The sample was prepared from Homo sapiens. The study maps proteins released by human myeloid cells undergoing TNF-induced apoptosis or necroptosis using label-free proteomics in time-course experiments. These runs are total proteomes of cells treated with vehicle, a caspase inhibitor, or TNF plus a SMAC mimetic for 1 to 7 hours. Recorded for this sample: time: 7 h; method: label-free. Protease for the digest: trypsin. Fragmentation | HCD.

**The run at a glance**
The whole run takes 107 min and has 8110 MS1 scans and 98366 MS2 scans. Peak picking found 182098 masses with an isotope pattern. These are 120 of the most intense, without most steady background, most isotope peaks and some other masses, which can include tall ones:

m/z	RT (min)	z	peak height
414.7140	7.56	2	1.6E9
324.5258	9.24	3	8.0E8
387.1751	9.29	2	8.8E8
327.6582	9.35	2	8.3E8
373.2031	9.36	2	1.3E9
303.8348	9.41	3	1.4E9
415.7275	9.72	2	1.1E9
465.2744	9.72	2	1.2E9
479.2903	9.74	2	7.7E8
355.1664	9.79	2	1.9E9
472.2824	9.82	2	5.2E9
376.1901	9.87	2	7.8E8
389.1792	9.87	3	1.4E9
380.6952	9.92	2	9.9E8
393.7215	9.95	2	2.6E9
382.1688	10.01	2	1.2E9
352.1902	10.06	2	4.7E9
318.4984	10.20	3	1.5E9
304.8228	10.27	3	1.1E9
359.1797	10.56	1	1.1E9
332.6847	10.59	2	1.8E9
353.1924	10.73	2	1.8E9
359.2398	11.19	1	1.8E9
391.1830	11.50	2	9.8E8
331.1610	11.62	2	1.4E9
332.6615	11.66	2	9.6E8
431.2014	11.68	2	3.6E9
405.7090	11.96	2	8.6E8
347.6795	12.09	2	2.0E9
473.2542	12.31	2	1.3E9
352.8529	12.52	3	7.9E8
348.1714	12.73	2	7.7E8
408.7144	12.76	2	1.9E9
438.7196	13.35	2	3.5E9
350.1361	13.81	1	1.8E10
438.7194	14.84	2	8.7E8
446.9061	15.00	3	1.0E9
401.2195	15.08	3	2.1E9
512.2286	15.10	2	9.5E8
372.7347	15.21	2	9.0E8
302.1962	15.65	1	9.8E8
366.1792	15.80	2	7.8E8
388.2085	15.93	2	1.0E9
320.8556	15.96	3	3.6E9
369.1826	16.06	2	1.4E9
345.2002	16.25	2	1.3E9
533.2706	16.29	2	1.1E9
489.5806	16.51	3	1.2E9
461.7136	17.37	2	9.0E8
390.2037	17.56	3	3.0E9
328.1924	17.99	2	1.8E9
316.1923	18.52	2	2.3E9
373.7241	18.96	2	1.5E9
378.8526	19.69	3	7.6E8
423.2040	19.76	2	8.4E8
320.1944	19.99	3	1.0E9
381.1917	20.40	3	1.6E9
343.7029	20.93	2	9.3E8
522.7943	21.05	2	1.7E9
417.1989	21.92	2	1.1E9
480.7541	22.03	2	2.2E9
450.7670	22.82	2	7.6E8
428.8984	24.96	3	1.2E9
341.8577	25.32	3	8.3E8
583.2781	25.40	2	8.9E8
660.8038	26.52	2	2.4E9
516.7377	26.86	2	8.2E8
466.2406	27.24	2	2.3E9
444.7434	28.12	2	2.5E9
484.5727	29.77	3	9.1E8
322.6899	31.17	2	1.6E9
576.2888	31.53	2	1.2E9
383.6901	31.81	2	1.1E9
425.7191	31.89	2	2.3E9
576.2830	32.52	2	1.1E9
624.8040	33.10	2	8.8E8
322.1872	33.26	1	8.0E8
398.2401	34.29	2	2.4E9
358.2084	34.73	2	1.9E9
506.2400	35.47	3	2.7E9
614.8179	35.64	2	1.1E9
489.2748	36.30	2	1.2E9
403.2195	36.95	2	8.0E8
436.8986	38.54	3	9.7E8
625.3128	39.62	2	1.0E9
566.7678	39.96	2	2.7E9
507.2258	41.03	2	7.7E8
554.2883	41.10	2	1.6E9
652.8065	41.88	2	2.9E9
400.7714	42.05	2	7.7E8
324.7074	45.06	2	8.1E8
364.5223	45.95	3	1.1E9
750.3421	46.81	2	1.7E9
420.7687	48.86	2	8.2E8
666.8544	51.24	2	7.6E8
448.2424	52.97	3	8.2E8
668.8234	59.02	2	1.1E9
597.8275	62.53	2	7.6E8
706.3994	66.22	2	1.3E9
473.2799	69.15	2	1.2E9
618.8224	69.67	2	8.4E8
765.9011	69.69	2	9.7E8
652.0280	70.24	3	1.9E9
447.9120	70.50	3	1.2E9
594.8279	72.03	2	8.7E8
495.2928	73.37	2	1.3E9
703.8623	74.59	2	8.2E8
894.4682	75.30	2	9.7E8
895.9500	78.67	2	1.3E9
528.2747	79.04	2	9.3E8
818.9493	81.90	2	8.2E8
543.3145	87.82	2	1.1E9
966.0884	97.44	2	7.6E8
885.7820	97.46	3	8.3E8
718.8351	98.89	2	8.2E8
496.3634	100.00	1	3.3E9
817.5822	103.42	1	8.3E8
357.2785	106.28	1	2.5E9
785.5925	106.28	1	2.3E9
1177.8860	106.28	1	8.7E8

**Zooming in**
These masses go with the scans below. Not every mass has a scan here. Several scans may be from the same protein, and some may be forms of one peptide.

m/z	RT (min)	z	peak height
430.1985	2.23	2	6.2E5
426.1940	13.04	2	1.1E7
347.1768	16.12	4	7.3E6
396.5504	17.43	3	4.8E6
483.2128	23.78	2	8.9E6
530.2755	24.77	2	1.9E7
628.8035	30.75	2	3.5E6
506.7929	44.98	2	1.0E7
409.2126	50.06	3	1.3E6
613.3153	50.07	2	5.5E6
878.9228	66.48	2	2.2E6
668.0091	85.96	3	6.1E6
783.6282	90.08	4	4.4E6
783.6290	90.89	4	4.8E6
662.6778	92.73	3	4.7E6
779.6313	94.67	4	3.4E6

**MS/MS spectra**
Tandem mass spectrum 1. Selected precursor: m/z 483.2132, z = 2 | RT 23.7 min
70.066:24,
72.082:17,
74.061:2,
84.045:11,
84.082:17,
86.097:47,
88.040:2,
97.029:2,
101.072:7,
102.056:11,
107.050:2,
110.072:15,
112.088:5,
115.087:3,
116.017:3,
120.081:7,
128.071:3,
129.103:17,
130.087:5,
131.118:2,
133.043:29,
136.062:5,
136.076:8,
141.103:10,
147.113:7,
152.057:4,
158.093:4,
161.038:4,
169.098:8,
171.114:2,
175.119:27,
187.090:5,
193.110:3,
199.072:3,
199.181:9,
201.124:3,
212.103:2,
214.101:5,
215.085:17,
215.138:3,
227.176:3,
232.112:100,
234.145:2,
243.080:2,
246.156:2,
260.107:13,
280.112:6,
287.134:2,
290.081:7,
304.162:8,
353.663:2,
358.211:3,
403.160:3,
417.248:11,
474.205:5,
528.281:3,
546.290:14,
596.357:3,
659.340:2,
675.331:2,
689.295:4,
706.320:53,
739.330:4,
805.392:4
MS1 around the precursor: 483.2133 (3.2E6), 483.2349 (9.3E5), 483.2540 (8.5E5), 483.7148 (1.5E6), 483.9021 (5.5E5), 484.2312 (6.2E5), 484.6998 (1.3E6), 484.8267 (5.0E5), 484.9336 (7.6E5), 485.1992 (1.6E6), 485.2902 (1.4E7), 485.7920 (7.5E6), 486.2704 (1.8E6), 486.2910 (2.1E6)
Leading candidate: C[+57.0215]VC[+57.0215]EIER [99%]
Protein: Rho GTPase-activating protein 45 (ARHGAP45, Q92619)
Annotated peaks:
  72.082 imm V
  84.045 imm E-H2O
  86.097 imm L/I
  102.056 imm E
  112.088 imm R-NH3
  133.043 a1
  158.093 y1-NH3
  175.119 y1
  232.112 a2
  260.107 b2
  287.134 y2-NH3
  290.081 internal C[+57.0215]E
  304.162 y2
  353.663 y5++
  417.248 y3
  474.205 precursor-H2O++
  528.281 y4-H2O
  546.290 y4
  689.295 y5-NH3
  706.320 y5
  805.392 y6

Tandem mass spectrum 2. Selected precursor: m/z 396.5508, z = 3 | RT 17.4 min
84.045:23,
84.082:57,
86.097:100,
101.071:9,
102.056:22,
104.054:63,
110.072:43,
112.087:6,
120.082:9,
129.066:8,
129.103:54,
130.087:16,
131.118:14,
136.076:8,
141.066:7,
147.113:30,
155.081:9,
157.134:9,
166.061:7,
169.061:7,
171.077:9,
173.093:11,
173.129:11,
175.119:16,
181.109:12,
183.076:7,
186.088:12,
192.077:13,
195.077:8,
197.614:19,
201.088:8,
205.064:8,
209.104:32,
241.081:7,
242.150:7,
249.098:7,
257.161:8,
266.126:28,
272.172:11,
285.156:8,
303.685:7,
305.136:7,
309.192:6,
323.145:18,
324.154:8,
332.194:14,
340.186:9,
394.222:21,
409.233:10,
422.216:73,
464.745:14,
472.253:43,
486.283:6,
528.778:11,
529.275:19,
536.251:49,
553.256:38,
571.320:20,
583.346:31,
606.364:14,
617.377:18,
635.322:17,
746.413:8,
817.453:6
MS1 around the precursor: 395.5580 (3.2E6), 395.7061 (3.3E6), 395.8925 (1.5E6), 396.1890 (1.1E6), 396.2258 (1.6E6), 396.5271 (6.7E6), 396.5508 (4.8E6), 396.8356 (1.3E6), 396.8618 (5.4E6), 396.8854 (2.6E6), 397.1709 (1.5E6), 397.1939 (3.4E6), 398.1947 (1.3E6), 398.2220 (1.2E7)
Leading candidate: LQEAESNLRK [99%]
Protein: Rho GTPase-activating protein 45 (ARHGAP45, Q92619)
Annotated peaks:
  84.045 imm E-H2O
  84.082 imm K-NH3
  86.097 imm L/I
  101.071 imm Q
  102.056 imm E
  112.087 imm R-NH3
  129.103 y1-H2O
  130.087 y1-NH3
  147.113 y1
  242.150 b2
  257.161 y4-NH3++
  309.192 y5++
  409.233 y7++
  464.745 y8-H2O++
  528.778 y9-H2O++
  529.275 y9-NH3++
  553.256 b5-H2O
  617.377 y5
  746.413 y6
  817.453 y7

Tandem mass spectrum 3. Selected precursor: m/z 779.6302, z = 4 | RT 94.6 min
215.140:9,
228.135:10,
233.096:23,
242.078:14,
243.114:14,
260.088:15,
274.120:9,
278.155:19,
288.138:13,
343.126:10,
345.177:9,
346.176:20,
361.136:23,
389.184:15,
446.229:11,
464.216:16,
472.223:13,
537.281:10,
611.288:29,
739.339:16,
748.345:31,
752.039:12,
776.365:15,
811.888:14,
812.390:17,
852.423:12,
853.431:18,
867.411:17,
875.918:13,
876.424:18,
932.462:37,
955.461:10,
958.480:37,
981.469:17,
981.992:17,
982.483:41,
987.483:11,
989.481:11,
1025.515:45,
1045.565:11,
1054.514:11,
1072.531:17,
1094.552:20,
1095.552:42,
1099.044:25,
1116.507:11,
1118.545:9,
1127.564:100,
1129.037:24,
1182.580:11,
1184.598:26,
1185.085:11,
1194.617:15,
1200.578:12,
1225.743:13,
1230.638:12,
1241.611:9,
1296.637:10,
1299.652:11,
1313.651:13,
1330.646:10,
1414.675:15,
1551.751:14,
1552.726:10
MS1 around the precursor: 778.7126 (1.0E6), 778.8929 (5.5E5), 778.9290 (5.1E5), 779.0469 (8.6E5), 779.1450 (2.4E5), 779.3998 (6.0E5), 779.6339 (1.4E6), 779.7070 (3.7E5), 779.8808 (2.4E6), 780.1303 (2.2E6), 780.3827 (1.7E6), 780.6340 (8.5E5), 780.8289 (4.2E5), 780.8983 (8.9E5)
Leading candidate: GVMTTGSDIGFSVIQAHDVQNPLHFGEMK [99%]
Protein: Nuclear pore membrane glycoprotein 210 (NUP210, Q8TEM1)
Annotated peaks:
  228.135 internal VQ
  233.096 internal MT
  242.078 internal GSD-H2O
  260.088 internal GSD
  278.155 y2
  288.138 b3
  361.136 internal TGSD
  389.184 b4
  464.216 y4
  472.223 y12+++
  611.288 y5
  748.345 y6
  752.039 y20+++
  776.365 y13++
  811.888 y14++
  812.390 y14++ 13C
  867.411 y15-NH3++
  875.918 y15++
  876.424 y15++ 13C
  932.462 y16++
  958.480 y8
  981.992 y17++
  1025.515 y18++
  1054.514 y9-H2O
  1072.531 y9
  1099.044 y19++
  1118.545 y20-H2O++
  1127.564 y20++
  1182.580 y10-H2O
  1184.598 b23++
  1200.578 y10
  1241.611 y22++
  1299.652 y11
  1313.651 y24++
  1414.675 y12
  1551.751 y13
Likely also present: YSLVLELSDSGAFR (2+), giving y5 537.281, y7 739.339, y8 852.423, y9 981.469, y10 1094.552

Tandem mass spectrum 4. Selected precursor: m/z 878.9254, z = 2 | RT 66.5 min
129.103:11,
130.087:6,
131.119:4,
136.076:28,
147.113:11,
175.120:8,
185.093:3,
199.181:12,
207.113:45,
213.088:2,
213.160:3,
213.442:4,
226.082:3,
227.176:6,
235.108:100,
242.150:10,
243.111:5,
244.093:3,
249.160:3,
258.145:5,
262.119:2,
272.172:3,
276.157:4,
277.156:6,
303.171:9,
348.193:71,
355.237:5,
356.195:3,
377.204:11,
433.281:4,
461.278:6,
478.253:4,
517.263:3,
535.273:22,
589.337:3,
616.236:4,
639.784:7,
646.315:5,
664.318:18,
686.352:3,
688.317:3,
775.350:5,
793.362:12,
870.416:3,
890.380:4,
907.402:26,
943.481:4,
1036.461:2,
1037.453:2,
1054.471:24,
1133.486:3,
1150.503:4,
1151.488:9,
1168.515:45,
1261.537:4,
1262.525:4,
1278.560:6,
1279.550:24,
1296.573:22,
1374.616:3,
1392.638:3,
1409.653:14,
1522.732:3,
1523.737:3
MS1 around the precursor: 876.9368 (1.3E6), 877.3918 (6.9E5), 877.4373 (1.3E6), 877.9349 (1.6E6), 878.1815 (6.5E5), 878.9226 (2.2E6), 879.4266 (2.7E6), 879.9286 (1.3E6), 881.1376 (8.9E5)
Leading candidate: no peptide assigned

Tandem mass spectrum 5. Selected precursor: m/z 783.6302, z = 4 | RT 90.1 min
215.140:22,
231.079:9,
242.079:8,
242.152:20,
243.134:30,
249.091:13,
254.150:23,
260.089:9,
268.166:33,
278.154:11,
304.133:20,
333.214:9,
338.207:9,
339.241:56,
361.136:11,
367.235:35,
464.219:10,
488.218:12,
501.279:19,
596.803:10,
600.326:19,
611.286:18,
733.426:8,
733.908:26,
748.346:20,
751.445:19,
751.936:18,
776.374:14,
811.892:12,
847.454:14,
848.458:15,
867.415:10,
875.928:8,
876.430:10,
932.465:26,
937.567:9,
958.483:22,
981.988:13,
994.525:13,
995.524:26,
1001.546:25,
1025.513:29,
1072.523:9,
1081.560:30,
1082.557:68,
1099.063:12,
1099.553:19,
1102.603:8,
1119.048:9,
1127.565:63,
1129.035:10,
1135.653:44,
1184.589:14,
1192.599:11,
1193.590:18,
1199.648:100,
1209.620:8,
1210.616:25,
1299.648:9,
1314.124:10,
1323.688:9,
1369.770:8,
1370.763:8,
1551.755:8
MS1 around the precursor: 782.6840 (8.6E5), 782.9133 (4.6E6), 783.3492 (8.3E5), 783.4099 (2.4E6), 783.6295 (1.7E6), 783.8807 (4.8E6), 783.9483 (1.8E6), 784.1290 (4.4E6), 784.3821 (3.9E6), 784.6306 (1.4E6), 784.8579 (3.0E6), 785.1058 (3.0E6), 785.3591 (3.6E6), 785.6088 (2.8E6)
Compared with scan 3, this peptide measures about 16.00 Da heavier. Shared peaks include scan 3's y13++, y14++, y15++, y16++, y17++, y18++, y19++ and y20++. Shifted by that mass, divided by the ion's charge: that scan's b3 to 304.133, b23++ to 1192.599.
Leading candidate: GVM[+15.9949]TTGSDIGFSVIQAHDVQNPLHFGEMK [99%]
Protein: Nuclear pore membrane glycoprotein 210 (NUP210, Q8TEM1)
Annotated peaks:
  242.079 internal GSD-H2O
  260.089 internal GSD
  278.154 y2
  304.133 b3
  361.136 internal TGSD
  464.219 y4
  488.218 b5-H2O
  611.286 y5
  748.346 y6
  776.374 y13++
  811.892 y14++
  867.415 y15-NH3++
  875.928 y15++
  876.430 y15++ 13C
  932.465 y16++
  958.483 y8
  981.988 y17++
  1025.513 y18++
  1072.523 y9
  1099.063 y19++
  1119.048 y20-NH3++
  1127.565 y20++
  1192.599 b23++
  1299.648 y11
  1551.755 y13
Likely also present: VPGLPTPIENM[+15.9949]ILR (2+), giving b3 254.150, b4 367.235, y8 1001.546, y10 1199.648

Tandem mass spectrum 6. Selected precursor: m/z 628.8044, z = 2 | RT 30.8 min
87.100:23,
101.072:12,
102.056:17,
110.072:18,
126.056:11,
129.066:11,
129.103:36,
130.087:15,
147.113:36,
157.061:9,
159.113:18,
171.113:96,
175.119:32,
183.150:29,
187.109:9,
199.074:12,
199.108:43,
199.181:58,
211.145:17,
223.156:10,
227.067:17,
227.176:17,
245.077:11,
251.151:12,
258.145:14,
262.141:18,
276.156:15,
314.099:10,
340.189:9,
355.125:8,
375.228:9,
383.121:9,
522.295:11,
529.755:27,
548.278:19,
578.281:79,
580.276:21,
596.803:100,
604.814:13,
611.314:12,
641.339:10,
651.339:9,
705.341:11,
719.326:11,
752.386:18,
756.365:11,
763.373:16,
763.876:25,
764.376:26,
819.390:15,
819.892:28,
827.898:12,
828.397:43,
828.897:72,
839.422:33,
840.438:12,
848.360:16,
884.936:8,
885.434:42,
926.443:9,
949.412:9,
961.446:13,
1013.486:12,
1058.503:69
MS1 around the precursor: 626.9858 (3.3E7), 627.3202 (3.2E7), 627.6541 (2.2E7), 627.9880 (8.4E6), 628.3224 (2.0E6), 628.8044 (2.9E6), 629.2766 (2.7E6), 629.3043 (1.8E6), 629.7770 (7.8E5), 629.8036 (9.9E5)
Leading candidate: TPPLEEQAEDK [99%]
Protein: Phosphatase and actin regulator 2 (PHACTR2, O75167)
Annotated peaks:
  101.072 imm Q
  102.056 imm E
  129.103 y1-H2O
  130.087 y1-NH3
  147.113 y1
  171.113 a2
  199.108 b2
  262.141 y2
  340.189 internal PLE
  529.755 y9++
  578.281 y10++
  719.326 y6
  848.360 y7
  961.446 y8
  1058.503 y9
Likely also present: EDSSSTEFVEK (2+), giving b2 245.077, y2 276.156, y4 522.295, y5 651.339, y6 752.386, y7 839.422, y8 926.443, y9 1013.486

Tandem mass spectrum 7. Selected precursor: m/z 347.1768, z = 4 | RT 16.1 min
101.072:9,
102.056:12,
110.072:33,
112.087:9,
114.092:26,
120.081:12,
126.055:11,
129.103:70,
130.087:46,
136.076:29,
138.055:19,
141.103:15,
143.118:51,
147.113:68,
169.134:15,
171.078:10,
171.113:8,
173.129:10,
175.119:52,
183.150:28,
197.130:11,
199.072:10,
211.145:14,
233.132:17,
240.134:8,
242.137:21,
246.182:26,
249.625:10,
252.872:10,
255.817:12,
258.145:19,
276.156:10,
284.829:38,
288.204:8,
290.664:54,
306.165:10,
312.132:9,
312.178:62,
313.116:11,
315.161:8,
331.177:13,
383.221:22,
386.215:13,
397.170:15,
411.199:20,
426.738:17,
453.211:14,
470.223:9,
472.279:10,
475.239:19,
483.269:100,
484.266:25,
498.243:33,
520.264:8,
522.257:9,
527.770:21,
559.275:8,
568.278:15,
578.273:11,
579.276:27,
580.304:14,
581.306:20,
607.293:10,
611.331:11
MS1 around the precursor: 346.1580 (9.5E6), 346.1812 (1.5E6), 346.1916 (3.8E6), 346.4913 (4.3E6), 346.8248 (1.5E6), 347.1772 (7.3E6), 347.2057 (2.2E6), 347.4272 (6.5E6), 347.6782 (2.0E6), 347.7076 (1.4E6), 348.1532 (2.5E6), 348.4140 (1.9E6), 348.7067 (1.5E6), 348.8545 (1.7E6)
Leading candidate: M[+15.9949]IASDSHRPEVK [99%]
Protein: Bcl-2-associated transcription factor 1 (BCLAF1, Q9NYF8)
Annotated peaks:
  102.056 imm E
  110.072 imm H
  112.087 imm R-NH3
  129.103 y1-H2O
  130.087 y1-NH3
  147.113 y1
  197.130 b2-CH4SO
  233.132 a2
  246.182 y2
  255.817 y6+++
  284.829 y7+++
  331.177 precursor-CH4SO++++
  383.221 y6++
  426.738 y7++
  470.223 b5-CH4SO
  472.279 y4
  520.264 internal HRPE
  527.770 y9++

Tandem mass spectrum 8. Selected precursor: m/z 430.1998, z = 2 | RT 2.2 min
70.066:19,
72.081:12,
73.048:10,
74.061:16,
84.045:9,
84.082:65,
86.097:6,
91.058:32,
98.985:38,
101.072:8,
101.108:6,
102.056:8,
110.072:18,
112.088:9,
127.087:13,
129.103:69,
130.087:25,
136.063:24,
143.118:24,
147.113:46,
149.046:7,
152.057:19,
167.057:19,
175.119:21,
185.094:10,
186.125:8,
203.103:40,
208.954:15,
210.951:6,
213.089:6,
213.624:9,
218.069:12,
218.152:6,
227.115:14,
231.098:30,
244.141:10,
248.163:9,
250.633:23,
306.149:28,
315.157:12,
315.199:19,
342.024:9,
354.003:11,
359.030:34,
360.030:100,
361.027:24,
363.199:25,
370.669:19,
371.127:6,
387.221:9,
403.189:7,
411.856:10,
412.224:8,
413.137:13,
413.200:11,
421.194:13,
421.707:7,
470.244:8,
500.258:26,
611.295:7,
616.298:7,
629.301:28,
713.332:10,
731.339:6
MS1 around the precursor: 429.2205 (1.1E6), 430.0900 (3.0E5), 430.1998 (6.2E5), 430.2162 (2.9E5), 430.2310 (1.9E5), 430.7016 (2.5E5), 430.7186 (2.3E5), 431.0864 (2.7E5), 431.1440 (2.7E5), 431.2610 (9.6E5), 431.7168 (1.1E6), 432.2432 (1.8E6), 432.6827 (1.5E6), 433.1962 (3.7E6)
Leading candidate: TEEHSTR [90%]
Protein: Bcl-2-associated transcription factor 1 (BCLAF1, Q9NYF8)
Annotated peaks:
  74.061 a1
  84.045 imm E-H2O
  102.056 imm E
  110.072 imm H
  112.088 imm R-NH3
  175.119 y1
  203.103 a2
  213.089 b2-H2O
  231.098 b2
  250.633 y4++
  306.149 y5-H2O++
  315.157 y5++
  363.199 y3
  370.669 y6-H2O++
  421.194 precursor-H2O++
  500.258 y4
  611.295 y5-H2O
  629.301 y5

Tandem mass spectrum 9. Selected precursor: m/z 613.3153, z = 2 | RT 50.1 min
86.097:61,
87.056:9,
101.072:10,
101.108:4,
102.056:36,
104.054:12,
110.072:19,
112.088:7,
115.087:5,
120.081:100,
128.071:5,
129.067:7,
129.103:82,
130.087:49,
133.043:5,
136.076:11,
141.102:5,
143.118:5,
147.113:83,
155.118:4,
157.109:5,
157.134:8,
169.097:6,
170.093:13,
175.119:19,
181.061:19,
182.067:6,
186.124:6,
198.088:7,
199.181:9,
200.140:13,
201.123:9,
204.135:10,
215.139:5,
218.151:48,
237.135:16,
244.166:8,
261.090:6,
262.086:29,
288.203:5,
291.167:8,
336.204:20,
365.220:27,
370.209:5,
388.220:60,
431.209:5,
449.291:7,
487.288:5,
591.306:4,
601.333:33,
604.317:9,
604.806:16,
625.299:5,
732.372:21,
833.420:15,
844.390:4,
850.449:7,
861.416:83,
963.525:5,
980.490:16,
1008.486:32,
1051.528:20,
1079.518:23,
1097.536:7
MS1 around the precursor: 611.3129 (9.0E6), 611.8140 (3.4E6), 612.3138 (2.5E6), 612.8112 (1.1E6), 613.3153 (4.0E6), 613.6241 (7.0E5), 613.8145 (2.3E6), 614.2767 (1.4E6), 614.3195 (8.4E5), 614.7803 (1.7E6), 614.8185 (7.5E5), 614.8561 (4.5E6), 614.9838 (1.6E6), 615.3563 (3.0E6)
Leading candidate: RTTLEMEFAK [99%]
Protein: Rho GTPase-activating protein 45 (ARHGAP45, Q92619)
Annotated peaks:
  86.097 imm L/I
  101.108 imm K
  102.056 imm E
  104.054 imm M
  112.088 imm R-NH3
  120.081 imm F
  129.103 y1-H2O
  130.087 y1-NH3
  147.113 y1
  200.140 y2-H2O
  201.123 y2-NH3
  215.139 internal TL
  218.151 y2
  261.090 internal EM
  365.220 y3
  431.209 b7++
  601.333 b5
  604.317 precursor-H2O++
  604.806 precursor-NH3++
  625.299 y5
  732.372 b6
  833.420 a7
  844.390 b7-NH3
  861.416 b7
  980.490 a8
  1008.486 b8
  1051.528 a9
  1079.518 b9

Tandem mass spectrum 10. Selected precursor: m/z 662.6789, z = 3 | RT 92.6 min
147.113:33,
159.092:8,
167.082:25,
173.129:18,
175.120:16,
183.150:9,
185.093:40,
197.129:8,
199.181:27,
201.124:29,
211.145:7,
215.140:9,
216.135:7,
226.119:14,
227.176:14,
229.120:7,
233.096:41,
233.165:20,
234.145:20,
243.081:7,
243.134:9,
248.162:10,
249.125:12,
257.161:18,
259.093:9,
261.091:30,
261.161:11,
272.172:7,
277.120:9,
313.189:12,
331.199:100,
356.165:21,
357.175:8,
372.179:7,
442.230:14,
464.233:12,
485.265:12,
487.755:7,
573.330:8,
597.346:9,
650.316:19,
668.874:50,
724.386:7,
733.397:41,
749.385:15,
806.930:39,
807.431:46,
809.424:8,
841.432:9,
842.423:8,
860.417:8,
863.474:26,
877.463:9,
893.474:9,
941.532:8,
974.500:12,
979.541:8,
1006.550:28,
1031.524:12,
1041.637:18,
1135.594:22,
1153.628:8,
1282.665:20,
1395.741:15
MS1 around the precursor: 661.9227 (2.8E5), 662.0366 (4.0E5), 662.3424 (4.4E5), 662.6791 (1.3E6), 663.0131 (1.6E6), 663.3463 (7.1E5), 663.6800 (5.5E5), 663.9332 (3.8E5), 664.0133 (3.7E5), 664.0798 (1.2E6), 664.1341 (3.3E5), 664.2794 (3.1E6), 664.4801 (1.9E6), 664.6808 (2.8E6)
Leading candidate: EMLFEGGPRPWILEPSK [99%]
Protein: Nuclear pore membrane glycoprotein 210 (NUP210, Q8TEM1)
Annotated peaks:
  147.113 y1
  159.092 imm W
  167.082 internal PS-H2O
  185.093 internal PS
  199.181 internal IL-CO
  215.140 internal LE-CO
  216.135 y2-H2O
  227.176 internal IL
  233.096 a2
  233.165 internal LF-CO
  234.145 y2
  243.081 b2-H2O
  243.134 internal LE
  249.125 internal FE-CO
  261.091 b2
  261.161 internal LF
  277.120 internal FE
  313.189 y3-H2O
  331.199 y3
  356.165 b3-H2O
  442.230 y4-H2O
  573.330 y5
  668.874 y12++
  724.386 y13-H2O++
  733.397 y13++
  806.930 y14++
  807.431 y14++ 13C
  863.474 y15++

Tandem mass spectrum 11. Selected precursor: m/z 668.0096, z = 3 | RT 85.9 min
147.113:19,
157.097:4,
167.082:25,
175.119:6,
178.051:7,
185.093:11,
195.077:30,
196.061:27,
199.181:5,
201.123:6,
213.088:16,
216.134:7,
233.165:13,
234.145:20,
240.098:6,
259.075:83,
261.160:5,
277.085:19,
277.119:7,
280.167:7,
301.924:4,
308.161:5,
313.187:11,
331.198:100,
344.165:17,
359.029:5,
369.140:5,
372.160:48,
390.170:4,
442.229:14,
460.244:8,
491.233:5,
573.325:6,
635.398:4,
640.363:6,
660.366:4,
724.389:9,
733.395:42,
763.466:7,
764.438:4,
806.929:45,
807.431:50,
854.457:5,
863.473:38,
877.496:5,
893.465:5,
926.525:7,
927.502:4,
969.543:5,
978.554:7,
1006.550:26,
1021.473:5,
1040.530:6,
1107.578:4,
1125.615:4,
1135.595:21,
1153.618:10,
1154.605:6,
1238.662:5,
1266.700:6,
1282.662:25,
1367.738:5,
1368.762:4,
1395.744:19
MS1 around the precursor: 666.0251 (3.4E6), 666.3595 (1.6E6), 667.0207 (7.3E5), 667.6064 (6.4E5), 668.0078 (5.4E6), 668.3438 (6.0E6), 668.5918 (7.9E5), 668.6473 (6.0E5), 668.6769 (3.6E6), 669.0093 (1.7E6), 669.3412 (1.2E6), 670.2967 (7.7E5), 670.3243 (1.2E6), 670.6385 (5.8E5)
Compared with scan 10, this peptide measures about 15.99 Da heavier. The peaks in common include scan 10's y1, y2, y3, y5, y13++, y14++ and y15++. Shifted by that mass: that scan's b2 to 277.085.
Leading candidate: EM[+15.9949]LFEGGPRPWILEPSK [99%]
Protein: Nuclear pore membrane glycoprotein 210 (NUP210, Q8TEM1)
Annotated peaks:
  147.113 y1
  157.097 y3-H2O++
  167.082 internal PS-H2O
  185.093 internal PS
  213.088 b2-CH4SO
  216.134 y2-H2O
  233.165 internal LF-CO
  234.145 y2
  259.075 b2-H2O
  261.160 internal LF
  277.085 b2
  277.119 internal FE
  313.187 y3-H2O
  331.198 y3
  372.160 b3-H2O
  390.170 b3
  442.229 y4-H2O
  460.244 y4
  573.325 y5
  640.363 y11++
  660.366 y12-NH3++
  724.389 y13-H2O++
  733.395 y13++
  763.466 internal PRPWIL
  806.929 y14++
  807.431 y14++ 13C
  863.473 y15++
  969.543 y8

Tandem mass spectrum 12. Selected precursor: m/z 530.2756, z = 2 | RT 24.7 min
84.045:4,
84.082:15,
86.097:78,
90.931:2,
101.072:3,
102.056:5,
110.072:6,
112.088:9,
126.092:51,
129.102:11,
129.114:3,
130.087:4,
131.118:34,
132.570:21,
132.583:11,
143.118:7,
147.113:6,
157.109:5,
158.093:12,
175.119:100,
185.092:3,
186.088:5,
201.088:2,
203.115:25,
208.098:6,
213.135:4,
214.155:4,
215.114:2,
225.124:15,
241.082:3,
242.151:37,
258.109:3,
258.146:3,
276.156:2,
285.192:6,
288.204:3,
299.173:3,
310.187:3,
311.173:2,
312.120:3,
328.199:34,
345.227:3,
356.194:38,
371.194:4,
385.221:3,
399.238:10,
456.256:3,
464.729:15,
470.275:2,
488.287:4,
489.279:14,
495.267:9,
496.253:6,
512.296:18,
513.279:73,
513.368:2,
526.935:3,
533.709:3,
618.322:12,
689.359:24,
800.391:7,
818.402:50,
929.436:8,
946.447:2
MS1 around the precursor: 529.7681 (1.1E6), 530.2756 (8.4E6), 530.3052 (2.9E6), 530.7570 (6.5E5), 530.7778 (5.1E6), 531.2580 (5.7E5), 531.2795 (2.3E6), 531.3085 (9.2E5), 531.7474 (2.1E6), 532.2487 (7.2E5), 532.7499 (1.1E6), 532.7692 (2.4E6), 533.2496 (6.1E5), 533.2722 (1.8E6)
Against scan 2, this peptide measures about 128.09 Da lighter. Recurring here: scan 2's b2. Moved by the same mass: that scan's y5 to 489.279 (y4 here), y6 to 618.322 (y5 here), y7 to 689.359 (y6 here).
Leading candidate: LQEAESNLR [99%]
Protein: Rho GTPase-activating protein 45 (ARHGAP45, Q92619)
Annotated peaks:
  84.045 imm E-H2O
  86.097 imm L/I
  101.072 imm Q
  102.056 imm E
  112.088 imm R-NH3
  129.114 imm R
  157.109 y1-H2O
  158.093 y1-NH3
  175.119 y1
  201.088 internal EA
  214.155 a2
  225.124 b2-NH3
  242.151 b2
  258.109 internal QE
  288.204 y2
  371.194 b3
  385.221 y3-NH3
  464.729 y8-H2O++
  489.279 y4
  618.322 y5
  689.359 y6
  800.391 y7-H2O
  818.402 y7
  929.436 y8-NH3

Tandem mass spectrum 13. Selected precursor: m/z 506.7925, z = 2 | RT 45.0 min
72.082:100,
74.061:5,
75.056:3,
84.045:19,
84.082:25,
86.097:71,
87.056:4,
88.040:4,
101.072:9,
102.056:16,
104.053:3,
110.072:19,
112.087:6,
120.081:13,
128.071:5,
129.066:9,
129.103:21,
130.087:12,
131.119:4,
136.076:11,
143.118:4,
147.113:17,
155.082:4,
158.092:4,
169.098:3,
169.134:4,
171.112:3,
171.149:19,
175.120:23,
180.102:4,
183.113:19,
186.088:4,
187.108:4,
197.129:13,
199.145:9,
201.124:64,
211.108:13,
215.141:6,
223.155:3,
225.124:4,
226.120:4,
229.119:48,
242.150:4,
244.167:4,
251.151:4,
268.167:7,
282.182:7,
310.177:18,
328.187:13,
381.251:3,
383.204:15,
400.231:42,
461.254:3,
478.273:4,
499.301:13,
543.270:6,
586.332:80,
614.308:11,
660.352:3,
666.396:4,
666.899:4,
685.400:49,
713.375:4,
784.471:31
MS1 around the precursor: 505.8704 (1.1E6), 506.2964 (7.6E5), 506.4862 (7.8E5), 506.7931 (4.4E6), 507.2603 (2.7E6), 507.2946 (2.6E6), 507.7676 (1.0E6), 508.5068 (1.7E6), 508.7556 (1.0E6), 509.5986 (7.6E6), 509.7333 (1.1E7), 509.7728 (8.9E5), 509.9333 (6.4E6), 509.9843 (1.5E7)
Leading candidate: EVVVSVPQR [99%]
Protein: Nuclear pore membrane glycoprotein 210 (NUP210, Q8TEM1)
Annotated peaks:
  72.082 imm V
  84.045 imm E-H2O
  101.072 imm Q
  102.056 a1
  112.087 imm R-NH3
  158.092 y1-NH3
  169.098 internal VS-H2O
  169.134 internal VP-CO
  171.149 internal VV-CO
  175.120 y1
  187.108 internal VS
  197.129 internal VP
  199.145 internal VV
  201.124 a2
  211.108 b2-H2O
  226.120 internal PQ
  229.119 b2
  310.177 b3-H2O
  328.187 b3
  383.204 y3-NH3
  400.231 y3
  499.301 y4
  586.332 y5
  685.400 y6
  784.471 y7

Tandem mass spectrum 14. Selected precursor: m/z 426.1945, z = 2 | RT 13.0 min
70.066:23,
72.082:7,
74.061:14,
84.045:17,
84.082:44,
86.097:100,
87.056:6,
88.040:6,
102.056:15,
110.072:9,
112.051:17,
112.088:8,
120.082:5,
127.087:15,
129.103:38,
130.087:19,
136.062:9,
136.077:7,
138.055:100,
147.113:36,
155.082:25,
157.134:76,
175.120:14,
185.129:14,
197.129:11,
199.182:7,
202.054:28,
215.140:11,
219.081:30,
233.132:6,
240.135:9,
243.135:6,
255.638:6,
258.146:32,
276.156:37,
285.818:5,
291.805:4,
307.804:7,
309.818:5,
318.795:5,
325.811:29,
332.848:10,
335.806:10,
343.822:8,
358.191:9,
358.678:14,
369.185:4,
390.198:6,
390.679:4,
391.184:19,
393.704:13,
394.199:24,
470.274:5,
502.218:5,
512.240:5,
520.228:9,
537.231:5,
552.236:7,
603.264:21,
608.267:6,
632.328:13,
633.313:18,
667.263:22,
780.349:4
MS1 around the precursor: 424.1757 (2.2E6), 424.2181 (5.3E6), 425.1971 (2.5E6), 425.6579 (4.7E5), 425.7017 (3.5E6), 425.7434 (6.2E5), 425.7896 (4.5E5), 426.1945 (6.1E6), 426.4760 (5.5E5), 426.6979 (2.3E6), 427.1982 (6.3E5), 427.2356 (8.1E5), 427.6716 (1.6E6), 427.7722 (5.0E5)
Leading candidate: ALDEM[+15.9949]EK [99%]
Protein: Paraspeckle component 1 (PSPC1, Q8WXF1)
Annotated peaks:
  84.045 imm E-H2O
  84.082 imm K-NH3
  86.097 imm L/I
  88.040 imm D
  102.056 imm E
  129.103 y1-H2O
  130.087 y1-NH3
  147.113 y1
  157.134 a2
  185.129 b2
  258.146 y2-H2O
  276.156 y2
  358.678 y6-CH4SO++
  390.679 y6++
  394.199 precursor-CH4SO++
  512.240 b5-CH4SO
  552.236 y4
  603.264 y5-CH4SO
  667.263 y5
  780.349 y6

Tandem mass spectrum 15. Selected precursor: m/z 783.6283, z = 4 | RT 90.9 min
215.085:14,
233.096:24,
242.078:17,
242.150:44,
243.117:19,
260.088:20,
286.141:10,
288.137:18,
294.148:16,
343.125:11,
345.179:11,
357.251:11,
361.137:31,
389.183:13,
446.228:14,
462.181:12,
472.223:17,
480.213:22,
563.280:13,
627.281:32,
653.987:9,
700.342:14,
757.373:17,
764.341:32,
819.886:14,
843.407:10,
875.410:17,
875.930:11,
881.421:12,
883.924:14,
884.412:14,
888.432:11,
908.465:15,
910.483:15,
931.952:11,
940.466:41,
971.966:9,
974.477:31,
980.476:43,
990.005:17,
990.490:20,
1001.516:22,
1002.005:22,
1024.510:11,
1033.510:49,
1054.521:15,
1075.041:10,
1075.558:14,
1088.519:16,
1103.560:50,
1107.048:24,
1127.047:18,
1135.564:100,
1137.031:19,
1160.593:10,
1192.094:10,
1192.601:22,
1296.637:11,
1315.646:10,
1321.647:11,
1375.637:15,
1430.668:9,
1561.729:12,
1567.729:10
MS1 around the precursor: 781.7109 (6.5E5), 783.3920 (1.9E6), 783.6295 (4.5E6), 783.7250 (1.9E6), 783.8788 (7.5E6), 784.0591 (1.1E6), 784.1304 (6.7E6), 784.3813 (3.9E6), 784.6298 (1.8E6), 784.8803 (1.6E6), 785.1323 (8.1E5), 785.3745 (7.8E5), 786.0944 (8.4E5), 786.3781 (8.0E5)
Relative to scan 3, this peptide measures about 15.99 Da heavier. The peaks in common include that scan's b3 and b4. Moved by the same mass: scan 3's y2 to 294.148, y4 to 480.213, y5 to 627.281, y6 to 764.341, y8 to 974.477.
Leading candidate: GVMTTGSDIGFSVIQAHDVQNPLHFGEM[+15.9949]K [99%]
Protein: Nuclear pore membrane glycoprotein 210 (NUP210, Q8TEM1)
Annotated peaks:
  215.085 internal MT-H2O
  233.096 internal MT
  242.078 internal GSD-H2O
  242.150 internal IQ
  260.088 internal GSD
  286.141 internal DIG
  288.137 b3
  294.148 y2
  361.137 internal TGSD
  389.183 b4
  472.223 b5-H2O
  480.213 y4
  563.280 y5-CH4SO
  627.281 y5
  700.342 y6-CH4SO
  757.373 y20+++
  764.341 y6
  819.886 y14++
  875.410 y15-NH3++
  881.421 y24+++
  883.924 y15++
  908.465 y16-CH4SO++
  910.483 y8-CH4SO
  931.952 y16-NH3++
  940.466 y16++
  974.477 y8
  990.005 y17++
  1001.516 y18-CH4SO++
  1024.510 y18-H2O++
  1033.510 y18++
  1075.041 y19-CH4SO++
  1088.519 y9
  1103.560 y20-CH4SO++
  1107.048 y19++
  1127.047 y20-NH3++
  1135.564 y20++
  1192.094 y21++
  1192.601 y21++ 13C
  1315.646 y11
  1321.647 y24++
  1430.668 y12
  1567.729 y13

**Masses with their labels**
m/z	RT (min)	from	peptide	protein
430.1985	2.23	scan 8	TEEHSTR	BCLAF1
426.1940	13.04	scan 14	ALDEM[+15.9949]EK	PSPC1
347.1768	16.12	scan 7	M[+15.9949]IASDSHRPEVK	BCLAF1
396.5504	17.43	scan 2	LQEAESNLRK	ARHGAP45
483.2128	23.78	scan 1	C[+57.0215]VC[+57.0215]EIER	ARHGAP45
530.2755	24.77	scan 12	LQEAESNLR	ARHGAP45
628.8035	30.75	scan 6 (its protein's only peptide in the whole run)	TPPLEEQAEDK	PHACTR2 (rests on one peptide)
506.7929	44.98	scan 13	EVVVSVPQR	NUP210
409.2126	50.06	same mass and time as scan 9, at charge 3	RTTLEMEFAK	ARHGAP45
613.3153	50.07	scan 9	RTTLEMEFAK	ARHGAP45
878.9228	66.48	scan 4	unassigned	-
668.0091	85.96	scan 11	EM[+15.9949]LFEGGPRPWILEPSK	NUP210
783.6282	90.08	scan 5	GVM[+15.9949]TTGSDIGFSVIQAHDVQNPLHFGEMK	NUP210
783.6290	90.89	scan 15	GVMTTGSDIGFSVIQAHDVQNPLHFGEM[+15.9949]K	NUP210
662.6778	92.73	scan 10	EMLFEGGPRPWILEPSK	NUP210
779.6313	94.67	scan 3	GVMTTGSDIGFSVIQAHDVQNPLHFGEMK	NUP210

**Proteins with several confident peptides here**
- Scans 1, 2, 9 and 12: 4 peptides of Rho GTPase-activating protein 45 (ARHGAP45, Q92619). These scans cover residues 306-315, 395-404 and 781-787 of its 1136 residues.
- Scans 3, 5, 10, 11, 13 and 15: 3 peptides of Nuclear pore membrane glycoprotein 210 (NUP210, Q8TEM1). These scans cover residues 501-529, 661-677 and 1548-1556 of its 1887 residues.
- Scans 7 and 8: 2 peptides of Bcl-2-associated transcription factor 1 (BCLAF1, Q9NYF8). These scans cover residues 537-548 and 639-645 of its 920 residues.